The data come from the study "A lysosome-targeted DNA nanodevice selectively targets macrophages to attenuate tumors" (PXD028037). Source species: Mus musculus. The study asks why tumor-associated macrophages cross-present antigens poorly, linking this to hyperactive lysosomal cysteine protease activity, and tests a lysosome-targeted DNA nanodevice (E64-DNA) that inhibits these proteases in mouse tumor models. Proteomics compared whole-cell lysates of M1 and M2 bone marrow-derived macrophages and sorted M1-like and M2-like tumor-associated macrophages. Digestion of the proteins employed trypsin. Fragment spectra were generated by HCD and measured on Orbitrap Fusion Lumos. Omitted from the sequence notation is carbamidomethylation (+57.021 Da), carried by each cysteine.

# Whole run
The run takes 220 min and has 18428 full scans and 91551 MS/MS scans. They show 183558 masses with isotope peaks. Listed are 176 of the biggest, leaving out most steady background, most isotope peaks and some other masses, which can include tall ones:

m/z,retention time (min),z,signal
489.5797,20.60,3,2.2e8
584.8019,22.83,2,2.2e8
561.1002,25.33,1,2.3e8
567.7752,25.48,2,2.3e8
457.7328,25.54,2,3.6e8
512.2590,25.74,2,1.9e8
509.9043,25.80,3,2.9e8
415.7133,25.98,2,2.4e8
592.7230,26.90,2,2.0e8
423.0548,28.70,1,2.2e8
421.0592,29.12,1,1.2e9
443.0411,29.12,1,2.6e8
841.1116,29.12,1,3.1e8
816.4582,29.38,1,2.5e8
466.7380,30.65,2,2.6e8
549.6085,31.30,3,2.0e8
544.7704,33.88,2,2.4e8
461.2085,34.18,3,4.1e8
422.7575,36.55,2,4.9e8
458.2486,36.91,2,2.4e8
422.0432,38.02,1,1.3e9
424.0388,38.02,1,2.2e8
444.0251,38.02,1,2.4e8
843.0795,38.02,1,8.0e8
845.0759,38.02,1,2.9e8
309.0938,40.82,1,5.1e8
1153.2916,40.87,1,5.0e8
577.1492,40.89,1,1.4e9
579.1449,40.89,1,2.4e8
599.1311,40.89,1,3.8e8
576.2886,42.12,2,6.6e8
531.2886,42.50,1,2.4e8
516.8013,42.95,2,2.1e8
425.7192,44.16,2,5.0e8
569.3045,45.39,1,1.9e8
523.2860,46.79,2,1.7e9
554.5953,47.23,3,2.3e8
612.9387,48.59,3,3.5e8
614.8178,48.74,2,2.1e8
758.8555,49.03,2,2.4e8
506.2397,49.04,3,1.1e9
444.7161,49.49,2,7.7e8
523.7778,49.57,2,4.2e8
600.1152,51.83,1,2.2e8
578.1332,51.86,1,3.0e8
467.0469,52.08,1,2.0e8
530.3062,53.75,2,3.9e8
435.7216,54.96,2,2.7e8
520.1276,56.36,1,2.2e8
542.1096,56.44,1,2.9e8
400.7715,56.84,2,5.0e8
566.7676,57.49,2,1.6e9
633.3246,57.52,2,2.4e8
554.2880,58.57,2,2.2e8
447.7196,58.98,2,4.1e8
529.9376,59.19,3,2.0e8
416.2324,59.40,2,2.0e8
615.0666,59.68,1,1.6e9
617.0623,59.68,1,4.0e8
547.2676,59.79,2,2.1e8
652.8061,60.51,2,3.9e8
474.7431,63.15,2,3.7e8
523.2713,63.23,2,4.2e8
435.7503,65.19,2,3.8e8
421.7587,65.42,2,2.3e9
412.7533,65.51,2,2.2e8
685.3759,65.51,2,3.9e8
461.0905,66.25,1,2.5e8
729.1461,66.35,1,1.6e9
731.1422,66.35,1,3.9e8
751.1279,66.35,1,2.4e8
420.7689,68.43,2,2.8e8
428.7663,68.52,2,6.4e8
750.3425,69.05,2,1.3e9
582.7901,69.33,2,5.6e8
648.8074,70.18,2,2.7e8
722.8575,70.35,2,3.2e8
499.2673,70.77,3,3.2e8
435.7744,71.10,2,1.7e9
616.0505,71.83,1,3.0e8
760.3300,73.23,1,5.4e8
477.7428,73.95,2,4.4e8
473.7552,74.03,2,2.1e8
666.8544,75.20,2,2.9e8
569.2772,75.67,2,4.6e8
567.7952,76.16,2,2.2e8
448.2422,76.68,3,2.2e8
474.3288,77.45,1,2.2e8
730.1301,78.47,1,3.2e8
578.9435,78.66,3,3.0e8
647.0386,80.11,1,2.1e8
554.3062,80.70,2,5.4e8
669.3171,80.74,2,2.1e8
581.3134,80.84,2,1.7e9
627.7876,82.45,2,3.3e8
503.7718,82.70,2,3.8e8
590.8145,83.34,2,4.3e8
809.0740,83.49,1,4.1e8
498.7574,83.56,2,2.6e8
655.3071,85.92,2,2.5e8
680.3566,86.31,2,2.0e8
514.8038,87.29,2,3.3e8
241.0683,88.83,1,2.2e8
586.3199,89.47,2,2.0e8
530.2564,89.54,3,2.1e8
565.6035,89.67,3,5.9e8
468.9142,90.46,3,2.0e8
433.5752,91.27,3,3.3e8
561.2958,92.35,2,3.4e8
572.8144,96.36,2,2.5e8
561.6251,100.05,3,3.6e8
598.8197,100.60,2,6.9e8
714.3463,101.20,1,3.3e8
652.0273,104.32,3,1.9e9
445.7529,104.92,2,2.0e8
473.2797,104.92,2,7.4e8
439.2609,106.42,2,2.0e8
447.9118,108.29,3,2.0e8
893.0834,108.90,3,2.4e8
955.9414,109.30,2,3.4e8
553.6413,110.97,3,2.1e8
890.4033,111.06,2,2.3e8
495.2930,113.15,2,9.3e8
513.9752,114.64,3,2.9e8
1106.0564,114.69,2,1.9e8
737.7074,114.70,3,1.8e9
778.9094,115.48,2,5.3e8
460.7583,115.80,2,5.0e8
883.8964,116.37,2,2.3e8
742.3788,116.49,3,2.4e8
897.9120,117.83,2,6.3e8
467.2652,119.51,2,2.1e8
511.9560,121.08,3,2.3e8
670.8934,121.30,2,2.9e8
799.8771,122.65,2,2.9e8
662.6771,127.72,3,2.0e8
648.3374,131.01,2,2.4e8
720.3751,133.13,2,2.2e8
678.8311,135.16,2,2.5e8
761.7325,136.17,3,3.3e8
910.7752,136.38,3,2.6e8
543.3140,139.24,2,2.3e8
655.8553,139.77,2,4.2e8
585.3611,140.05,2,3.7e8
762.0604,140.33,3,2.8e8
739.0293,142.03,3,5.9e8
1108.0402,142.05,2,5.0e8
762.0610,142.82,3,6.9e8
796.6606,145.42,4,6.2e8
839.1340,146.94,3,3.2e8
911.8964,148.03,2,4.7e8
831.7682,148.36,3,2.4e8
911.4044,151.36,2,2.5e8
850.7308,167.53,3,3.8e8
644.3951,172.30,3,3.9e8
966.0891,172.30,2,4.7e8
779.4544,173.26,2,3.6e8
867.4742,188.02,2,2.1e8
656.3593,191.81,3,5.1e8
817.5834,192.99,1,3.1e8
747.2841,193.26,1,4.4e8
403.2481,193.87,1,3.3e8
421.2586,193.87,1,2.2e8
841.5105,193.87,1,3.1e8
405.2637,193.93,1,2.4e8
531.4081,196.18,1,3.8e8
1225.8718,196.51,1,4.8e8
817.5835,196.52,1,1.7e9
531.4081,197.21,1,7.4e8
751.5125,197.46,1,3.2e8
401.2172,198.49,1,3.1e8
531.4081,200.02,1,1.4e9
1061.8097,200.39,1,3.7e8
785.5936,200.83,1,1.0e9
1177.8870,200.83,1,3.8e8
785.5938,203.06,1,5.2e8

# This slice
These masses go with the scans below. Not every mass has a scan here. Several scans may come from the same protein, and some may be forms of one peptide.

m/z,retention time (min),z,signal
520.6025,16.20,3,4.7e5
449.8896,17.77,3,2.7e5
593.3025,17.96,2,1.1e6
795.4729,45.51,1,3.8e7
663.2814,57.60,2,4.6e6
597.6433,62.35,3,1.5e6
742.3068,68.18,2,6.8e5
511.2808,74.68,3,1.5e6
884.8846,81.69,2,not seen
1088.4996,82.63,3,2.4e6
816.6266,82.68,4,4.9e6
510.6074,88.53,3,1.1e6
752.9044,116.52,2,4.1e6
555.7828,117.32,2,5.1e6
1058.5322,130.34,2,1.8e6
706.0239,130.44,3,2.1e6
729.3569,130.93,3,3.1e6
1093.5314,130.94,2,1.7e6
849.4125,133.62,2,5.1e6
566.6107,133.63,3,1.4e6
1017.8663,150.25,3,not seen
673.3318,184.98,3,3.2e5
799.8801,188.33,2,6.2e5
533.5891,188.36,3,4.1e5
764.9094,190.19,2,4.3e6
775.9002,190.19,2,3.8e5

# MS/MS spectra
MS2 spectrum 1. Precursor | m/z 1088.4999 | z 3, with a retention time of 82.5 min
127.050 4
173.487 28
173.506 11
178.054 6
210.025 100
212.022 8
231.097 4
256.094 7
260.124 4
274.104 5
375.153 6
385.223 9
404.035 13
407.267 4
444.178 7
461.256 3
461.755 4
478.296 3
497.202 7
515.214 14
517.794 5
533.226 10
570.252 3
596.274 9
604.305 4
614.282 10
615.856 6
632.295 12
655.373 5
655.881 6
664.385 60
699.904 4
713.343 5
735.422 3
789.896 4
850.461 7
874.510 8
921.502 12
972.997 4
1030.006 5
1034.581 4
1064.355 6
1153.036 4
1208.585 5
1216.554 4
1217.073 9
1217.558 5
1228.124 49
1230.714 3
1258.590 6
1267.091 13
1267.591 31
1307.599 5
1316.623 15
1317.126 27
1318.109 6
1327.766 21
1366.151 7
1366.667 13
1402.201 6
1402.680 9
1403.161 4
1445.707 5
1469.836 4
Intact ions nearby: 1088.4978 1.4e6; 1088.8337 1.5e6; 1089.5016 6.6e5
ID: GSETSAVVTEEDDDDEDAAPPVIAPRPDHTK, 0.99
Protein: Serine/threonine-protein kinase PAK 2 (Pak2, Q8CIN4)
Peak annotations: b2-H2O (127.050); b3-H2O (256.094); b3 (274.104); b4 (375.153); y3 (385.223); internal PPVI (407.267); b5-H2O (444.178); y8²⁺ (461.256); y8²⁺ M+1 (461.755); b6-H2O (515.214); y9²⁺ (517.794); b6 (533.226); b7-H2O (614.282); y11²⁺ (615.856); b7 (632.295); y12-H2O²⁺ (655.373); y12-NH3²⁺ (655.881); y12²⁺ (664.385); y13²⁺ (699.904); b8-H2O (713.343); y14²⁺ (735.422); y7 (850.461); y8 (921.502); y19²⁺ (1030.006); y9 (1034.581); y22²⁺ (1216.554); y11 (1230.714); y23-NH3²⁺ (1258.590); y23²⁺ (1267.091); y23²⁺ M+1 (1267.591); y24-H2O²⁺ (1307.599); y24²⁺ (1316.623); y24²⁺ M+1 (1317.126); y12 (1327.766); y25²⁺ (1366.151); y14 (1469.836)

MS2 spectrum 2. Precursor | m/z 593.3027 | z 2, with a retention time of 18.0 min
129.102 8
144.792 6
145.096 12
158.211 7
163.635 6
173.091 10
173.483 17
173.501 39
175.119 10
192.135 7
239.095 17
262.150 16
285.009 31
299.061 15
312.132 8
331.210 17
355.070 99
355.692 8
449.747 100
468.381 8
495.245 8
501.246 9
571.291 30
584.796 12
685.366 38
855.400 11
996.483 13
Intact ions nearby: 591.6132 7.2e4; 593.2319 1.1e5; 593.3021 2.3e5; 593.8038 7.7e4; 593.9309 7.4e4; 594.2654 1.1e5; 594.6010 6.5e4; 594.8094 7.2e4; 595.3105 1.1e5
ID: TADGRPQEVGR, 0.99
Protein: Integrin alpha-5 (Itga5, P11688)
Peak annotations: a2 (145.096); b2 (173.091); y1 (175.119); y3 (331.210); y8²⁺ (449.747); b5 (501.246); y5-NH3 (571.291); precursor-NH3²⁺ (584.796); y6 (685.366); b8 (855.400); y9-NH3 (996.483)

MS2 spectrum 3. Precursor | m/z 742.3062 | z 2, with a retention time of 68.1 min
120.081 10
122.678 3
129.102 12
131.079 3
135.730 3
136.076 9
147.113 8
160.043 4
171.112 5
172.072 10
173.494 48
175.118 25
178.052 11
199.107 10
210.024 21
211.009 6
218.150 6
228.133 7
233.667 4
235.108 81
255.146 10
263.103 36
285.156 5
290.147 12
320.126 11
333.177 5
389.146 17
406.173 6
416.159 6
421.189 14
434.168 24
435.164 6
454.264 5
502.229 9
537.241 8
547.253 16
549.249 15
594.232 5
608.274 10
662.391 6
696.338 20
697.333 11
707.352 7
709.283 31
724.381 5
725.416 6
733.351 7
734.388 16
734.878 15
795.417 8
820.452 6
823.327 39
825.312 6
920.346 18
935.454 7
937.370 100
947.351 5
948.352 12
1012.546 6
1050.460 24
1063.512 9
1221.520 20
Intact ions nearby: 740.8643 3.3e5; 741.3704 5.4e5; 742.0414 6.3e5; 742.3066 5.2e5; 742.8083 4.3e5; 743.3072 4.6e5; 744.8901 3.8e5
ID: DFGNINNCQMDR, 0.99
Protein: Solute carrier family 15 member 3 (Slc15a3, Q8BPX9)
Peak annotations: Imm-F (120.081); internal GN (172.072); y1 (175.118); a2 (235.108); b2 (263.103); internal GNI (285.156); y2 (290.147); b3 (320.126); a4 (406.173); b4-H2O (416.159); y3 (421.189); b4 (434.168); b5 (547.253); y4 (549.249); y5 (709.283); y6 (823.327); y7-NH3 (920.346); y7 (937.370); y8 (1050.460); y10 (1221.520)

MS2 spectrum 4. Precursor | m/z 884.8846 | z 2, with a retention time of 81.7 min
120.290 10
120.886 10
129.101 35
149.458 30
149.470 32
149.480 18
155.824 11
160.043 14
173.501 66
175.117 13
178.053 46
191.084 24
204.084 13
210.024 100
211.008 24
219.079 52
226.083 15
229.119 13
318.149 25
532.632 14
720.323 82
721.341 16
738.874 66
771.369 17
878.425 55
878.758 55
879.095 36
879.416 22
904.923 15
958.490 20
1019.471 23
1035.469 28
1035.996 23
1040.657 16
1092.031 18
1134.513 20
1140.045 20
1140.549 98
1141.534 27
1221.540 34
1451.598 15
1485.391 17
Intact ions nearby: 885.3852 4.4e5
ID: SMVETSDGLEPSEMEK, 0.90
Protein: Selenocysteine insertion sequence-binding protein 2-like (Secisbp2l, Q6A098)
Peak annotations: y1-H2O (129.101); a2 (191.084); b2 (219.079); b3 (318.149); y6 (720.323); y9 (1019.471); y10 (1134.513); y11 (1221.540); y13 (1451.598)

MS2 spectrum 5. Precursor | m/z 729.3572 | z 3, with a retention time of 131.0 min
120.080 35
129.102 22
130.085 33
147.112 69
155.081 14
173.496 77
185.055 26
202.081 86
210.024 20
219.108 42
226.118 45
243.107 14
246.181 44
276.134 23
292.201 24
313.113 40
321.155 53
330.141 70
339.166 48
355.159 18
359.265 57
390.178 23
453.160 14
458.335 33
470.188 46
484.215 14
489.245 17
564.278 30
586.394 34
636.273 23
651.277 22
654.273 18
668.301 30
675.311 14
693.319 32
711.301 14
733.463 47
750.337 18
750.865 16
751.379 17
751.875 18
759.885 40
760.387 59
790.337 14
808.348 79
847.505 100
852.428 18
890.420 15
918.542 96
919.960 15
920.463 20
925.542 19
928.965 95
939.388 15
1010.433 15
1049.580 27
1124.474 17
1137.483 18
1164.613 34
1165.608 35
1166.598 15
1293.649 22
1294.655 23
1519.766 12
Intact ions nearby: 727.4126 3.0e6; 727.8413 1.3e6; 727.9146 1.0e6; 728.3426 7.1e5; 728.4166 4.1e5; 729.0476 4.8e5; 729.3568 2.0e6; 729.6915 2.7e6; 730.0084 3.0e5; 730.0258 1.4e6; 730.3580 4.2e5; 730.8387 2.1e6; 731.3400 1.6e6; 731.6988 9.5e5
ID: SNQPGPSPQEDMANFQVLVK, 0.99
Protein: Solute carrier family 15 member 3 (Slc15a3, Q8BPX9)
Peak annotations: Imm-F (120.080); y1-H2O (129.102); y1-NH3 (130.085); y1 (147.112); internal PG (155.081); b2-NH3 (185.055); b2 (202.081); internal QP (226.118); internal NQ (243.107); y2 (246.181); internal FQ (276.134); b3-NH3 (313.113); b3 (330.141); internal PGPS (339.166); internal PQE (355.159); y3 (359.265); internal NFQ (390.178); y4 (458.335); internal PQED (470.188); b5 (484.215); internal NFQV (489.245); internal PGPSPQ (564.278); y5 (586.394); b7-NH3 (651.277); internal PSPQED (654.273); b7 (668.301); y6 (733.463); y13-NH3²⁺ (751.379); y13-NH3²⁺ M+1 (751.875); y13²⁺ (759.885); y13²⁺ M+1 (760.387); y7 (847.505); y8 (918.542); y17-H2O²⁺ (919.960); y17-NH3²⁺ (920.463); y17²⁺ (928.965); y9 (1049.580); b11 (1137.483); y10 (1164.613); y10 M+1 (1165.608); y11 (1293.649); y11 M+1 (1294.655)

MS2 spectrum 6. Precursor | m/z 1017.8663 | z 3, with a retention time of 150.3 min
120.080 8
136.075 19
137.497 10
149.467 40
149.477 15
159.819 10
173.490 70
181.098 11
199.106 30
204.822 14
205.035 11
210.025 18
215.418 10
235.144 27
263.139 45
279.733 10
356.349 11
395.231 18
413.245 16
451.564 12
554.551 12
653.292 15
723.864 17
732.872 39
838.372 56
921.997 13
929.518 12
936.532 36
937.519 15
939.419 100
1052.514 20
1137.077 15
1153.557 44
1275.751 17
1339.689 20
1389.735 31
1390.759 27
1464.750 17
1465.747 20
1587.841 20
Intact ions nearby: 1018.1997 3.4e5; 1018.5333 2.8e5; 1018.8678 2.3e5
ID: VYIYLQRPAGIDPTPTLTLTGQDEFSR, 0.90
Protein: Integrin alpha-5 (Itga5, P11688)
Peak annotations: Imm-F (120.080); Imm-Y (136.075); internal PT-H2O (181.098); internal PT (199.106); a2 (235.144); b2 (263.139); y5 (653.292); y13-H2O²⁺ (723.864); y13²⁺ (732.872); y7 (838.372); b7 (936.532); y8 (939.419); y9 (1052.514); y10 (1153.557); b12 (1389.735); y13 (1464.750); y13 M+1 (1465.747); b14 (1587.841)

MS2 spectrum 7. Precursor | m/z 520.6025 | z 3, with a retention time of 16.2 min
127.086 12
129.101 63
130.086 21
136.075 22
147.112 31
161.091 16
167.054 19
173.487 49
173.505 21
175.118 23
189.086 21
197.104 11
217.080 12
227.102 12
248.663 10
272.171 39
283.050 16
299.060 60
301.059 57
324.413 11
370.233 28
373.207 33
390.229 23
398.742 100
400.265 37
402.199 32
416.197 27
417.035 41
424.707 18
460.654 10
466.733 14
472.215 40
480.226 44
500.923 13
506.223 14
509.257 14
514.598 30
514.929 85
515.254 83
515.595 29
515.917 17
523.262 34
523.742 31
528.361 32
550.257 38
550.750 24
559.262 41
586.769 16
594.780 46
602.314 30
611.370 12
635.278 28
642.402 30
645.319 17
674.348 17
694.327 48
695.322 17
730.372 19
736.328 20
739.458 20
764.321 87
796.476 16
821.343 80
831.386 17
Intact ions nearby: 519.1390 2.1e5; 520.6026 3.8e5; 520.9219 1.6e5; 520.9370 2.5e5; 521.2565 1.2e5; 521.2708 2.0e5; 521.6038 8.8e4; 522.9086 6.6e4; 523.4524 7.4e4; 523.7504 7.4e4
ID: GREEYEGPNKKPR, 0.99
Protein: Splicing factor, proline- and glutamine-rich (Sfpq, Q8VIJ6)
Peak annotations: Imm-Y (136.075); y1 (175.118); b2-NH3 (197.104); y2 (272.171); y6²⁺ (370.233); y7-NH3²⁺ (390.229); y7²⁺ (398.742); y3 (400.265); b4 (472.215); precursor-H2O³⁺ (514.598); precursor-NH3³⁺ (514.929); y4 (528.361); b5 (635.278); y5 (642.402); a6 (736.328); y6 (739.458); b6 (764.321); y7 (796.476); b7 (821.343)

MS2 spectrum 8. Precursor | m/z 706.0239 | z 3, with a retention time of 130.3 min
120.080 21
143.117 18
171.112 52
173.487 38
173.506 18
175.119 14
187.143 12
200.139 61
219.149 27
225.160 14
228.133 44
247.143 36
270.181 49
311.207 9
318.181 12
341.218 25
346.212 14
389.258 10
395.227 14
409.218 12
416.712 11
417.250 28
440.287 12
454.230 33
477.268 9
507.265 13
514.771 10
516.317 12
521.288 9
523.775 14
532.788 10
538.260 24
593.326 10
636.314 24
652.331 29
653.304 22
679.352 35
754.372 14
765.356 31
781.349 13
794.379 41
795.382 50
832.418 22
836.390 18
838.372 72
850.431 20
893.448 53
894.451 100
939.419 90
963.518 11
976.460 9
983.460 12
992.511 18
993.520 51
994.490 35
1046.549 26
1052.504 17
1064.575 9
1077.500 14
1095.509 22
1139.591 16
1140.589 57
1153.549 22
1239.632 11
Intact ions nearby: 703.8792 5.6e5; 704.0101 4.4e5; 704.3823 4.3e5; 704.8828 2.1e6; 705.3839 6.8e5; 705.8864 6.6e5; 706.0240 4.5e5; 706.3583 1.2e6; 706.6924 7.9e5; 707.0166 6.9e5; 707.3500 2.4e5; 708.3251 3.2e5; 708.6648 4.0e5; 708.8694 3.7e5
Compared with scan 6, the neutral mass is about 935.53 Da lighter. Recurring here: that scan's y7, y8, y9 and y10.
ID: PAGIDPTPTLTLTGQDEFSR, 0.99
Protein: Integrin alpha-5 (Itga5, P11688)
Peak annotations: Imm-F (120.080); y1 (175.119); y3 (409.218); b5 (454.230); y4 (538.260); b7 (652.331); y6 (781.349); b9-H2O (832.418); y7 (838.372); b9 (850.431); y8 (939.419); b10 (963.518); b11-H2O (1046.549); y9 (1052.504); y10 (1153.549)

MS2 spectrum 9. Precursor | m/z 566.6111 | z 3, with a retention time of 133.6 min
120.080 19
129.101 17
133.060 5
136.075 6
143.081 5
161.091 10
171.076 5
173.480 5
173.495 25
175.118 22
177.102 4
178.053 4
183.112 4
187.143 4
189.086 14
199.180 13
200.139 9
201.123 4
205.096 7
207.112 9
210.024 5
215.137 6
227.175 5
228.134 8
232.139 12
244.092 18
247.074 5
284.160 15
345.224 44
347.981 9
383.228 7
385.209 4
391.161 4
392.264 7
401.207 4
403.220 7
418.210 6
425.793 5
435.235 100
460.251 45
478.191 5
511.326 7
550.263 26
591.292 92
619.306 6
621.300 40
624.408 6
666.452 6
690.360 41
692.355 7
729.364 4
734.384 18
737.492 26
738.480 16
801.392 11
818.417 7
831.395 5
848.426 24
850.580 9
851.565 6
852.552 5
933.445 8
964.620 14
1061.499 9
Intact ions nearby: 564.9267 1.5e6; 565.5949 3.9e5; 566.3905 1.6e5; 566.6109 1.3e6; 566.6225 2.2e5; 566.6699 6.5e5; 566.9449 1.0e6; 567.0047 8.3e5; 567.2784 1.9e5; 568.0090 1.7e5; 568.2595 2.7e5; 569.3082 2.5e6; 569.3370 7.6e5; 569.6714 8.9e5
ID: STLTSFGADQVMDLGR, 0.99
Protein: Solute carrier family 15 member 3 (Slc15a3, Q8BPX9)
Peak annotations: Imm-F (120.080); a2 (161.091); b2-H2O (171.076); y1 (175.118); internal FG-CO (177.102); internal TL-CO (187.143); b2 (189.086); internal QV-CO (200.139); internal FG (205.096); internal TL (215.137); internal QV (228.134); y2 (232.139); internal DQ (244.092); internal MD (247.074); b3-H2O (284.160); y3 (345.224); b4-H2O (385.209); internal FGAD (391.161); b4 (403.220); y4 (460.251); y5 (591.292); b6-H2O (619.306); y6 (690.360); y7-NH3 (801.392); y7 (818.417); y8 (933.445); y10 (1061.499)
Another precursor seems to contribute: LLKPTLALNLADPYR (3+, m/z 566.67): b2 (227.175); y3 (435.235); y4 (550.263); y5 (621.300); b6 (666.452); y6 (734.384); b7 (737.492); y7 (848.426); b8 (850.580); b9 (964.620)

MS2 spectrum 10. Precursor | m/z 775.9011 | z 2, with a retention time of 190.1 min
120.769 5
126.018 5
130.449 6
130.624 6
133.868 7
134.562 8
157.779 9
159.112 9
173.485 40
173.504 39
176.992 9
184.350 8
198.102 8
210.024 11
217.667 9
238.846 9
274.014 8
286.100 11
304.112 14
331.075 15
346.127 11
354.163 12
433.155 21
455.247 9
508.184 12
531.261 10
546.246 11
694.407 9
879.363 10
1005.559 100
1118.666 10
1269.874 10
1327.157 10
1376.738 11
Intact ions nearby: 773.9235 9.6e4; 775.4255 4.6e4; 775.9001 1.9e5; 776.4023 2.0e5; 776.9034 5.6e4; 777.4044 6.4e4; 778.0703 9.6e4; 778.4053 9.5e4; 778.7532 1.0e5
ID: SSEELPVDIILASVG and a sodium ion in place of a proton (+21.982 Da), position not fixed by the fragments, 0.40
Protein: Coatomer subunit gamma-1 (Copg1, Q9QZE5), if the peptide is right
Peak annotations: b3-H2O (286.100); b3 (304.112); internal SEE (346.127); b4 (433.155); b5 (546.246); b8 (879.363); y10 (1005.559); y13 (1376.738)

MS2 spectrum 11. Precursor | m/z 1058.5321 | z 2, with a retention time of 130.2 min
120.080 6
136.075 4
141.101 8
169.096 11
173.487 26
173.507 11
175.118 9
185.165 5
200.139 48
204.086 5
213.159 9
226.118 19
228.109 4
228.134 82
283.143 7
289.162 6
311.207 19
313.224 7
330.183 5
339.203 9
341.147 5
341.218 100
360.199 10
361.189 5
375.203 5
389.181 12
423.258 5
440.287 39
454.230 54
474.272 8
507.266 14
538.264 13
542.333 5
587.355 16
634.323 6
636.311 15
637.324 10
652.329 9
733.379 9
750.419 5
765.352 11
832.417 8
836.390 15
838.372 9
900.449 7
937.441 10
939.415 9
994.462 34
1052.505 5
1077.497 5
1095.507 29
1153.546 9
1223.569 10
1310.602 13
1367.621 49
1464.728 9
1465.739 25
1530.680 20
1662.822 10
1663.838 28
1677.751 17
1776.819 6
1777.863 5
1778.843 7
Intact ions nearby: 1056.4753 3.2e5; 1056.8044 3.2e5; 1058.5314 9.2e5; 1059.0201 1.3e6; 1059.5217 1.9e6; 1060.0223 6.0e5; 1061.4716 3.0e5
Same neutral mass as scan 8, at another charge and at about the same time. Shared peaks include scan 8's b5, b7, y1, y4, y7, y8, y9 and y10.
ID: PAGIDPTPTLTLTGQDEFSR, 0.99
Protein: Integrin alpha-5 (Itga5, P11688)
Peak annotations: Imm-F (120.080); a2 (141.101); b2 (169.096); y1 (175.118); b3 (226.118); a4 (311.207); b4 (339.203); b5 (454.230); y4 (538.264); b7-H2O (634.323); b7 (652.329); b9-H2O (832.417); y7 (838.372); y8 (939.415); y9 (1052.505); y10 (1153.546); y13 (1464.728); y15 (1662.822); y16 (1777.863)

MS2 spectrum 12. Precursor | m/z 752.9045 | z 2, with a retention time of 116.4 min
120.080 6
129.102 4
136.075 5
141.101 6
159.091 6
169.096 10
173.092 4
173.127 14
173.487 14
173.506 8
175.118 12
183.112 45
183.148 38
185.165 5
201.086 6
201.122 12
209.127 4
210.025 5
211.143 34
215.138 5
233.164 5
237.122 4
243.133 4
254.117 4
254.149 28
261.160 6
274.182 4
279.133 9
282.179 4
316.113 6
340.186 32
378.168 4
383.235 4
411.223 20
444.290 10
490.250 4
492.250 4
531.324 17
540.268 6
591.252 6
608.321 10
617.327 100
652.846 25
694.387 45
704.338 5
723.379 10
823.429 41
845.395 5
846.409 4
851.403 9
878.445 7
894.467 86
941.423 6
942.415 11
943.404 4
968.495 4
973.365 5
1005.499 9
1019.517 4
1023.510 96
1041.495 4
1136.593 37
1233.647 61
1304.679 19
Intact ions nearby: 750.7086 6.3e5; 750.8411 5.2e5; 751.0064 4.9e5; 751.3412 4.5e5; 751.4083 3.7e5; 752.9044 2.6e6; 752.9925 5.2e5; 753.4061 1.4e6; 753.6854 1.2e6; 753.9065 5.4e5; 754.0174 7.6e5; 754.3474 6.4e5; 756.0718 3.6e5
ID: VTAPLEAEYSGLVR, 0.99
Protein: Integrin alpha-5 (Itga5, P11688)
Peak annotations: Imm-Y (136.075); internal AP-CO (141.101); internal AP (169.096); internal TA (173.092); a2 (173.127); y1 (175.118); b2-H2O (183.112); internal PL-CO (183.148); internal EA (201.086); b2 (201.122); internal PL (211.143); internal LE-CO (215.138); internal LE (243.133); b3-H2O (254.149); internal APL (282.179); internal PLE (340.186); internal APLE (411.223); y4 (444.290); y5 (531.324); internal PLEAE (540.268); y11-H2O²⁺ (608.321); y11²⁺ (617.327); y12²⁺ (652.846); y6 (694.387); y7 (823.429); y8 (894.467); y9-H2O (1005.499); y9 (1023.510); y10 (1136.593); y11 (1233.647); y12 (1304.679)

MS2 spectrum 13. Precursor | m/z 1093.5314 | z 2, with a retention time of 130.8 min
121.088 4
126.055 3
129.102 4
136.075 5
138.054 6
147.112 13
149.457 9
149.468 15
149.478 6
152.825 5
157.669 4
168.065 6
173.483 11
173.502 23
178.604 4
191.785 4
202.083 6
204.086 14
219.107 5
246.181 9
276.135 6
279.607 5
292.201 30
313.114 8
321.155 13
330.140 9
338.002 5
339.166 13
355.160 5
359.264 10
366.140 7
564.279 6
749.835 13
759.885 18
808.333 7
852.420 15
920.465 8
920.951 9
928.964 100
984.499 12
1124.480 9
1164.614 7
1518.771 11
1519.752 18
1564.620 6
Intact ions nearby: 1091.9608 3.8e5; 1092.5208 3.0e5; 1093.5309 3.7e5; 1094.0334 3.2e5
Same neutral mass as scan 5, in a different charge state and at about the same time. Shared peaks include that scan's b2, b3, y1, y2, y3, y10, y13²⁺ and y17²⁺.
ID: SNQPGPSPQEDMANFQVLVK, 0.90
Protein: Solute carrier family 15 member 3 (Slc15a3, Q8BPX9)
Peak annotations: y1-H2O (129.102); y1 (147.112); b2 (202.083); y2 (246.181); internal FQ (276.135); b3-NH3 (313.114); b3 (330.140); internal PGPS (339.166); internal PQE (355.160); y3 (359.264); internal PGPSPQ (564.279); y13²⁺ (759.885); y17-NH3²⁺ (920.465); y17²⁺ (928.964); y10 (1164.614); y13 (1518.771)

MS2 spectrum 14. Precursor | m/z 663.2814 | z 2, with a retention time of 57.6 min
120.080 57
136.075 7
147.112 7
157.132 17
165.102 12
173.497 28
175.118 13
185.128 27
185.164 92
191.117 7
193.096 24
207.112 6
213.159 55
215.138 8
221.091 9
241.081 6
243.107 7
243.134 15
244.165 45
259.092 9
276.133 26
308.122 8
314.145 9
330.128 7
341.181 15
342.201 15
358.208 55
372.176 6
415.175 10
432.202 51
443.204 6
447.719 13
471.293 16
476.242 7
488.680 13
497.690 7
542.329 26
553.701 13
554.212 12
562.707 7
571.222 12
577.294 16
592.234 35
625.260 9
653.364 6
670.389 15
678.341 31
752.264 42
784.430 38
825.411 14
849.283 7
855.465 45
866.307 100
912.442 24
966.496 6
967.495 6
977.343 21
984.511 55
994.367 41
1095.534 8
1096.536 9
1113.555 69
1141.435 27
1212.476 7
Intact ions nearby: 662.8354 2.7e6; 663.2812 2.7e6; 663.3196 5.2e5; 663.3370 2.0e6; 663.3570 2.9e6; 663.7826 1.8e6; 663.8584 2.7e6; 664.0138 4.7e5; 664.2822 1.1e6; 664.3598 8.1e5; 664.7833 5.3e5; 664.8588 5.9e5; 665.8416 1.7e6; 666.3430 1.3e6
ID: LAFQNCCPCR, 0.99
Protein: Solute carrier family 15 member 3 (Slc15a3, Q8BPX9)
Peak annotations: Imm-F (120.080); a2 (157.132); y1 (175.118); b2 (185.128); y3-NH3 (415.175); y3 (432.202); y7²⁺ (497.690); y8-NH3²⁺ (562.707); y8²⁺ (571.222); y4 (592.234); y5 (752.264); y6-NH3 (849.283); y6 (866.307); y7-NH3 (977.343); y7 (994.367); y8 (1141.435); y9 (1212.476)
Another precursor seems to contribute: VLEEANQAINPK (2+, m/z 663.36): y1 (147.112); b2 (213.159); y2 (244.165); b3 (342.201); y3 (358.208); y4 (471.293); y5 (542.329); y6 (670.389); y7 (784.430); y8 (855.465); y9 (984.511); y10 (1113.555)

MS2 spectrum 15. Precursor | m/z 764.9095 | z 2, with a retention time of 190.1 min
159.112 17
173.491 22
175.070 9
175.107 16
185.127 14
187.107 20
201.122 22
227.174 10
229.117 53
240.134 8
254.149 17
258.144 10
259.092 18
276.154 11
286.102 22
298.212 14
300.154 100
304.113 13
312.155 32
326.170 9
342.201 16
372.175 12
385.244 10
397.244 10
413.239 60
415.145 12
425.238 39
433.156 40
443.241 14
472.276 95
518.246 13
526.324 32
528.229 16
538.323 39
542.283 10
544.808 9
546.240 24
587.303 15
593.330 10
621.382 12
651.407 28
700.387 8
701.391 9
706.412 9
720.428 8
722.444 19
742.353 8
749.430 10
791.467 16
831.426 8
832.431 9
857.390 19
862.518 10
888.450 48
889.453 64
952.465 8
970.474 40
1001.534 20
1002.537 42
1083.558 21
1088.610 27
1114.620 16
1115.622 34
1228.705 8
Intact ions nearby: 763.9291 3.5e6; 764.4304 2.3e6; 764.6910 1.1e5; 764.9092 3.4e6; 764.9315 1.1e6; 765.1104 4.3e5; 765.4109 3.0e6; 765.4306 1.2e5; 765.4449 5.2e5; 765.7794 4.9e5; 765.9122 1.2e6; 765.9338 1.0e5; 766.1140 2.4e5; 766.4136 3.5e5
ID: SSEELPVDIILASVG, 0.99
Protein: Coatomer subunit gamma-1 (Copg1, Q9QZE5)
Peak annotations: b2 (175.070); y2 (175.107); b3-H2O (286.102); b3 (304.113); b4-H2O (415.145); b4 (433.156); a5 (518.246); b5-H2O (528.229); b5 (546.240); b7 (742.353); b8 (857.390); b9-H2O (952.465); b9 (970.474); b10 (1083.558)
Another precursor seems to contribute: DLAILLGMLDPVEK (2+, m/z 763.93): b2 (229.117); y2 (276.154); b3 (300.154); b4 (413.239); y4 (472.276); b5 (526.324); y5 (587.303); y6 (700.387); y7 (831.426); y8 (888.450); y9 (1001.534); y10 (1114.620)

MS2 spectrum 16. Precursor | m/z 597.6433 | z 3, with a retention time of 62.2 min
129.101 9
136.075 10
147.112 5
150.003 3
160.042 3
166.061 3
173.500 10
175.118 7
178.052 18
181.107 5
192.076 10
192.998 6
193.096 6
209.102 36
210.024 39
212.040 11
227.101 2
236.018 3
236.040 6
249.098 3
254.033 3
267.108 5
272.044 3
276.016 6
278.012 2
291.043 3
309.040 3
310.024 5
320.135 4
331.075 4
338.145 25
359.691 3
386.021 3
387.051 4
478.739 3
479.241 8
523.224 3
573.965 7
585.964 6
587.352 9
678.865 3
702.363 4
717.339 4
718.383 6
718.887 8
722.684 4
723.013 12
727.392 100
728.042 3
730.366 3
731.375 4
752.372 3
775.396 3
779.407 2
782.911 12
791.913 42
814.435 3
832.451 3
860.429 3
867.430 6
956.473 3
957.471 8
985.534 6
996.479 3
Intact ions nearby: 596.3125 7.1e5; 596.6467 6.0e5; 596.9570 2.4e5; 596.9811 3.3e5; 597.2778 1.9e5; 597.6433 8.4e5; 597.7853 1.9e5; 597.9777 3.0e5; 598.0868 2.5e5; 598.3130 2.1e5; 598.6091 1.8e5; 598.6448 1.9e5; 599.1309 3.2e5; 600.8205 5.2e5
ID: AHEPSQRPSVDGILER, 0.90
Protein: a variant or close relative of Mixed lineage kinase domain-like protein (Mlkl, Q9D2Y4)
Peak annotations: y1 (175.118); a2 (181.107); b2 (209.102); internal EP (227.101); internal HE-H2O (249.098); internal HE (267.108); b3-H2O (320.135); b3 (338.145); y15³⁺ (573.965); y5 (587.352); y12²⁺ (678.865); y13-H2O²⁺ (718.383); y13-NH3²⁺ (718.887); y13²⁺ (727.392); y14-H2O²⁺ (782.911); y14²⁺ (791.913); y15²⁺ (860.429); y9 (985.534)

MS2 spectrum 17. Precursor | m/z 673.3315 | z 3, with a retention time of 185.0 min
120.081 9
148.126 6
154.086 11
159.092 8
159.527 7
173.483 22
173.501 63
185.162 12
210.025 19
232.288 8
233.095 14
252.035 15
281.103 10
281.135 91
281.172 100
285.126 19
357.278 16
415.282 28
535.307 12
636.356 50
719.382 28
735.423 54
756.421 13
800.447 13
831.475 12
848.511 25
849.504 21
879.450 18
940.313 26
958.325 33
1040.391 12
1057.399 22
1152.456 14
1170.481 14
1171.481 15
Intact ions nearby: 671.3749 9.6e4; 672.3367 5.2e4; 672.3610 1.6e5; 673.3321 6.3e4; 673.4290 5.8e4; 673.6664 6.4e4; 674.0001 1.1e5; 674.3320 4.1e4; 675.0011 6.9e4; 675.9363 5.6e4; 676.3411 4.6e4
ID: EMSCIAEDVIIVTSSLTK with a sodium ion in place of a proton (+21.982 Da); the site is not settled, 0.40
Protein: Coatomer subunit gamma-1 (Copg1, Q9QZE5), if the peptide is right
Peak annotations: a2 (233.095); y5 (535.307); y6 (636.356); y7 (735.423); y8-NH3 (831.475); y8 (848.511); y16²⁺ (879.450); b8-H2O (940.313); b8 (958.325); b9 (1057.399); b10-H2O (1152.456); b10 (1170.481); b10 M+1 (1171.481)

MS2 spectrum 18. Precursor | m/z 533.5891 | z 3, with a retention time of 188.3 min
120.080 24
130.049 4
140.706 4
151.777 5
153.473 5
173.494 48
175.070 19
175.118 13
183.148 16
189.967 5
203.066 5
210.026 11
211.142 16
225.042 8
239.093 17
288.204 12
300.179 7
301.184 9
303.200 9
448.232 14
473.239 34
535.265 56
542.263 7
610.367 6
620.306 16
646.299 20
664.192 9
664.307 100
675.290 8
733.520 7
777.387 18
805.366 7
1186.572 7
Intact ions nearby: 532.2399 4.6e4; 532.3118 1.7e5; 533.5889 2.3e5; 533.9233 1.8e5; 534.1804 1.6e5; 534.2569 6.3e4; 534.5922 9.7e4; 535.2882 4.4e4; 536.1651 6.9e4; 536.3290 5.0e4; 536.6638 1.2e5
ID: DSPLFDFIESCLR, 0.99
Protein: Coatomer subunit gamma-1 (Copg1, Q9QZE5)
Peak annotations: Imm-F (120.080); a2 (175.070); y1 (175.118); internal PL-CO (183.148); b2 (203.066); internal PL (211.142); y2 (288.204); y3 (448.232); internal PLFD (473.239); y4 (535.265); b5-H2O (542.263); internal PLFDF (620.306); y5-H2O (646.299); y5 (664.307); b6 (675.290); y6 (777.387)

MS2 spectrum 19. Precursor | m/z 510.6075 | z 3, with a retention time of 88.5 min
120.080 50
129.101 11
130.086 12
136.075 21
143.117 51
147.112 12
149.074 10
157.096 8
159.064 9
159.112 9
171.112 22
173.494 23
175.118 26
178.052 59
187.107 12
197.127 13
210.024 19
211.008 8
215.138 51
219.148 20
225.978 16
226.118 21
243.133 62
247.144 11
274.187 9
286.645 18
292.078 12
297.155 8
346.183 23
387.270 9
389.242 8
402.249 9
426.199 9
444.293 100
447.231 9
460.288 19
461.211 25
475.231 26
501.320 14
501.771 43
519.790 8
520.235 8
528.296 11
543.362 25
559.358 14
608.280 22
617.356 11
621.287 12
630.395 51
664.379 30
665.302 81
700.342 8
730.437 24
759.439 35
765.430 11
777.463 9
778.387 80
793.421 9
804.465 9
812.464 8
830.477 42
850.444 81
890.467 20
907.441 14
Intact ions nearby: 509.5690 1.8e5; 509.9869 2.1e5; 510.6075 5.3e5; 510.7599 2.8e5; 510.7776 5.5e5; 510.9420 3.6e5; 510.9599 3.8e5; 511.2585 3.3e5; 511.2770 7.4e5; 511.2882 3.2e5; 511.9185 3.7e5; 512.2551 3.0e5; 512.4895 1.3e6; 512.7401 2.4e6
ID: VFNNPQAESVGIVR, 0.99
Protein: Mixed lineage kinase domain-like protein (Mlkl, Q9D2Y4)
Peak annotations: Imm-F (120.080); y1 (175.118); a2 (219.148); b2 (247.144); y2 (274.187); internal PQA (297.155); y3 (387.270); internal PQAE (426.199); y4 (444.293); b4 (475.231); y10-NH3²⁺ (519.790); y10²⁺ (528.296); y5 (543.362); y6 (630.395); b6 (700.342); y7 (759.439); y8-H2O (812.464); y8 (830.477)

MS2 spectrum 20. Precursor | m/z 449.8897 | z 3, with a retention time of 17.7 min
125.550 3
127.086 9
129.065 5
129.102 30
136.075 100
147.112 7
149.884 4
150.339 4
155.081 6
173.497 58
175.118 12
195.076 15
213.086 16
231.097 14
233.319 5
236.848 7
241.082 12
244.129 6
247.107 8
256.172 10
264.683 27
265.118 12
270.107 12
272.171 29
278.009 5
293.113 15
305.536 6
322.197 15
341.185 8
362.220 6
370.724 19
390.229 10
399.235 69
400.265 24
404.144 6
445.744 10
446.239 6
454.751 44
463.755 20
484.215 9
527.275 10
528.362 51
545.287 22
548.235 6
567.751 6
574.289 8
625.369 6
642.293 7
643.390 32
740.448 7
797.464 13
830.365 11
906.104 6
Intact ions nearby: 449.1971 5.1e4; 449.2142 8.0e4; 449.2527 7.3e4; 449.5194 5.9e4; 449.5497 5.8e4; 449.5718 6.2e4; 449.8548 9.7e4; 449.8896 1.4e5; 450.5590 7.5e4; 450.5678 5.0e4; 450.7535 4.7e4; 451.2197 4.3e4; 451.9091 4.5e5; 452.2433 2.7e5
Against scan 7, this peptide measures about 212.14 Da lighter. Shared peaks include scan 7's y1, y2, y3 and y4.
ID: EEYEGPN[Deamidated]KKPR, 0.99
Protein: Splicing factor, proline- and glutamine-rich (Sfpq, Q8VIJ6)
Peak annotations: internal GP-CO (127.086); Imm-Y (136.075); internal GP (155.081); y1 (175.118); internal PN[Deamidated] (213.086); a2 (231.097); b2-H2O (241.082); internal N[Deamidated]K (244.129); y4-NH3²⁺ (256.172); y4²⁺ (264.683); internal EY-CO (265.118); internal GPN[Deamidated] (270.107); y2 (272.171); internal EY (293.113); y5²⁺ (322.197); y6²⁺ (370.724); y7²⁺ (399.235); y3 (400.265); b3-H2O (404.144); y8-H2O²⁺ (454.751); y8²⁺ (463.755); y4 (528.362); y9²⁺ (545.287); y5 (643.390); y7 (797.464)

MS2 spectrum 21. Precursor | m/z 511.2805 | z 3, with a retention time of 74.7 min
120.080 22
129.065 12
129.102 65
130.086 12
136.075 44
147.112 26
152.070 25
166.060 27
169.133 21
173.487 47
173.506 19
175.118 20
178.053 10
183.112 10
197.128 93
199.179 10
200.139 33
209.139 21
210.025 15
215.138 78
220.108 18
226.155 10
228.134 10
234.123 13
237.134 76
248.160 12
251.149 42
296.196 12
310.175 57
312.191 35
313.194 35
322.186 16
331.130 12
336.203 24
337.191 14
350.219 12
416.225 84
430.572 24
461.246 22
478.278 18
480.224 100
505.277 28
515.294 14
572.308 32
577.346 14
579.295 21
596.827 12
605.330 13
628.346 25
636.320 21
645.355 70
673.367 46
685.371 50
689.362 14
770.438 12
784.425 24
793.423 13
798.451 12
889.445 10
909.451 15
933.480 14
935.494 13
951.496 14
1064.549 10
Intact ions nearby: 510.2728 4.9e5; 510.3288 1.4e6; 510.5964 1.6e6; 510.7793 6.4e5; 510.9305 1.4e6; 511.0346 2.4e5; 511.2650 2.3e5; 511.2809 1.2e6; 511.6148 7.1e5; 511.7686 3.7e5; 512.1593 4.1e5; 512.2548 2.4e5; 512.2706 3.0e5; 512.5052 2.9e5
ID: EIPKEHLGPPWTK, 0.99
Protein: Mixed lineage kinase domain-like protein (Mlkl, Q9D2Y4)
Peak annotations: y1-H2O (129.102); y1-NH3 (130.086); y1 (147.112); a2 (215.138); y2 (248.160); a3 (312.191); y3-H2O (416.225); y11³⁺ (430.572); precursor-H2O³⁺ (505.277); y10²⁺ (596.827); y5 (628.346); y11²⁺ (645.355); y6 (685.371); y7 (798.451); y9 (1064.549)
Another precursor seems to contribute: NLLHVTDTGVGM[Oxidation]TR (3+, m/z 510.60): y1 (175.118); b2 (228.134); b4 (478.278); y4 (480.224); b5 (577.346); y5 (579.295); b7 (793.423)

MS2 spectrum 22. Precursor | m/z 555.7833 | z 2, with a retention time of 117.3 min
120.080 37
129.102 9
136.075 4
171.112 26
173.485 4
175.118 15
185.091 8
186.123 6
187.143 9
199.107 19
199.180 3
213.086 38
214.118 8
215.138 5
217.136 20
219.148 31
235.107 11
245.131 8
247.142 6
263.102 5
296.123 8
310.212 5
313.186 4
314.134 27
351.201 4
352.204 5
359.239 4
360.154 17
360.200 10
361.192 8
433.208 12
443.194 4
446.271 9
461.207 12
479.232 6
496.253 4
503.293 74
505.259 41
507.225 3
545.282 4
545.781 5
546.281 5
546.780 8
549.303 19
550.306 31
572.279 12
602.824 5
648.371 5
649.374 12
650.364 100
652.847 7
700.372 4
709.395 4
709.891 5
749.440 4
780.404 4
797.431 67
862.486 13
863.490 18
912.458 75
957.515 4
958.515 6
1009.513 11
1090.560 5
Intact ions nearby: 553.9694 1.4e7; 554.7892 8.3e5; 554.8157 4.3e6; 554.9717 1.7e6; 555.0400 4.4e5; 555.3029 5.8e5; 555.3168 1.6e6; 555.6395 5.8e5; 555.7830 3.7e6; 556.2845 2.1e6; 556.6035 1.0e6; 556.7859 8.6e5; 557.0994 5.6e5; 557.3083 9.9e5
ID: TPDFFGSALR, 0.99
Protein: Integrin alpha-5 (Itga5, P11688)
Peak annotations: Imm-F (120.080); a2 (171.112); y1 (175.118); internal PD-CO (185.091); b2 (199.107); internal PD (213.086); internal DF-CO (235.107); internal DF (263.102); b3-H2O (296.123); b3 (314.134); y3 (359.239); internal PDF (360.154); a4 (433.208); b4-H2O (443.194); y4 (446.271); b4 (461.207); y9-H2O²⁺ (496.253); y5 (503.293); y9²⁺ (505.259); internal PDFF (507.225); precursor-H2O²⁺ (546.780); y6 (650.364); y7-NH3 (780.404); y7 (797.431); y8 (912.458); y9 (1009.513)

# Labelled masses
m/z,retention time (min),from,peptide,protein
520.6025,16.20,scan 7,GREEYEGPNKKPR,Sfpq
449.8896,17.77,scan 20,EEYEGPN[Deamidated]KKPR,Sfpq
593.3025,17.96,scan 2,TADGRPQEVGR,Itga5
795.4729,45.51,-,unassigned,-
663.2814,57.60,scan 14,LAFQNCCPCR,Slc15a3
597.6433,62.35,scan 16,AHEPSQRPSVDGILER,a variant or close relative of Mlkl
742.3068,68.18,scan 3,DFGNINNCQMDR,Slc15a3
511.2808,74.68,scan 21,EIPKEHLGPPWTK,Mlkl
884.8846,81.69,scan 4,SMVETSDGLEPSEMEK,Secisbp2l
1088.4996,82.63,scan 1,GSETSAVVTEEDDDDEDAAPPVIAPRPDHTK,Pak2
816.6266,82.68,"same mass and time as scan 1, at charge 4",GSETSAVVTEEDDDDEDAAPPVIAPRPDHTK,Pak2
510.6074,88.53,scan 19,VFNNPQAESVGIVR,Mlkl
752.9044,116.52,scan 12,VTAPLEAEYSGLVR,Itga5
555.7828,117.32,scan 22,TPDFFGSALR,Itga5
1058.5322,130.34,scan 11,PAGIDPTPTLTLTGQDEFSR,Itga5
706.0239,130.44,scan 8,PAGIDPTPTLTLTGQDEFSR,Itga5
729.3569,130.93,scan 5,SNQPGPSPQEDMANFQVLVK,Slc15a3
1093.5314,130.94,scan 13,SNQPGPSPQEDMANFQVLVK,Slc15a3
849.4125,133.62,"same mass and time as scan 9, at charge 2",STLTSFGADQVMDLGR,Slc15a3
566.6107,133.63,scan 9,STLTSFGADQVMDLGR,Slc15a3
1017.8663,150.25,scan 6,VYIYLQRPAGIDPTPTLTLTGQDEFSR,Itga5
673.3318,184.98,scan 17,"EMSCIAEDVIIVTSSLTK plus a sodium ion in place of a proton (+21.982 Da), site not determined (only a guess)","Copg1, if the peptide is right"
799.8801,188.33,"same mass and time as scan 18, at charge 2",DSPLFDFIESCLR,Copg1
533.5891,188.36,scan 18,DSPLFDFIESCLR,Copg1
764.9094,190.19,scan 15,SSEELPVDIILASVG,Copg1
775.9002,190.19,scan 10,SSEELPVDIILASVG with a sodium ion in place of a proton (+21.982 Da); the site is not settled (only a guess),"Copg1, if the peptide is right"

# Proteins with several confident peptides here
- Scans 2, 6, 8, 11, 12 and 22: 5 peptides of Integrin alpha-5 (Itga5, P11688). These scans cover residues 357-394, 455-464 and 698-711 of its 1053 residues.
- Scans 3, 5, 9, 13 and 14: 4 peptides of Solute carrier family 15 member 3 (Slc15a3, Q8BPX9). These scans cover residues 177-192, 267-276, 294-313 and 526-537 of its 578 residues.
- Scans 7 and 20: 2 peptides of Splicing factor, proline- and glutamine-rich (Sfpq, Q8VIJ6). These scans cover residues 686-698 of its 699 residues.
- Scans 15 and 18: 2 peptides of Coatomer subunit gamma-1 (Copg1, Q9QZE5). These scans cover residues 248-260 and 860-874 of its 874 residues. Scans 10 and 17 may belong here too.
- Scans 16, 19 and 21: 3 peptides of Mixed lineage kinase domain-like protein (Mlkl, Q9D2Y4) or of its close relatives.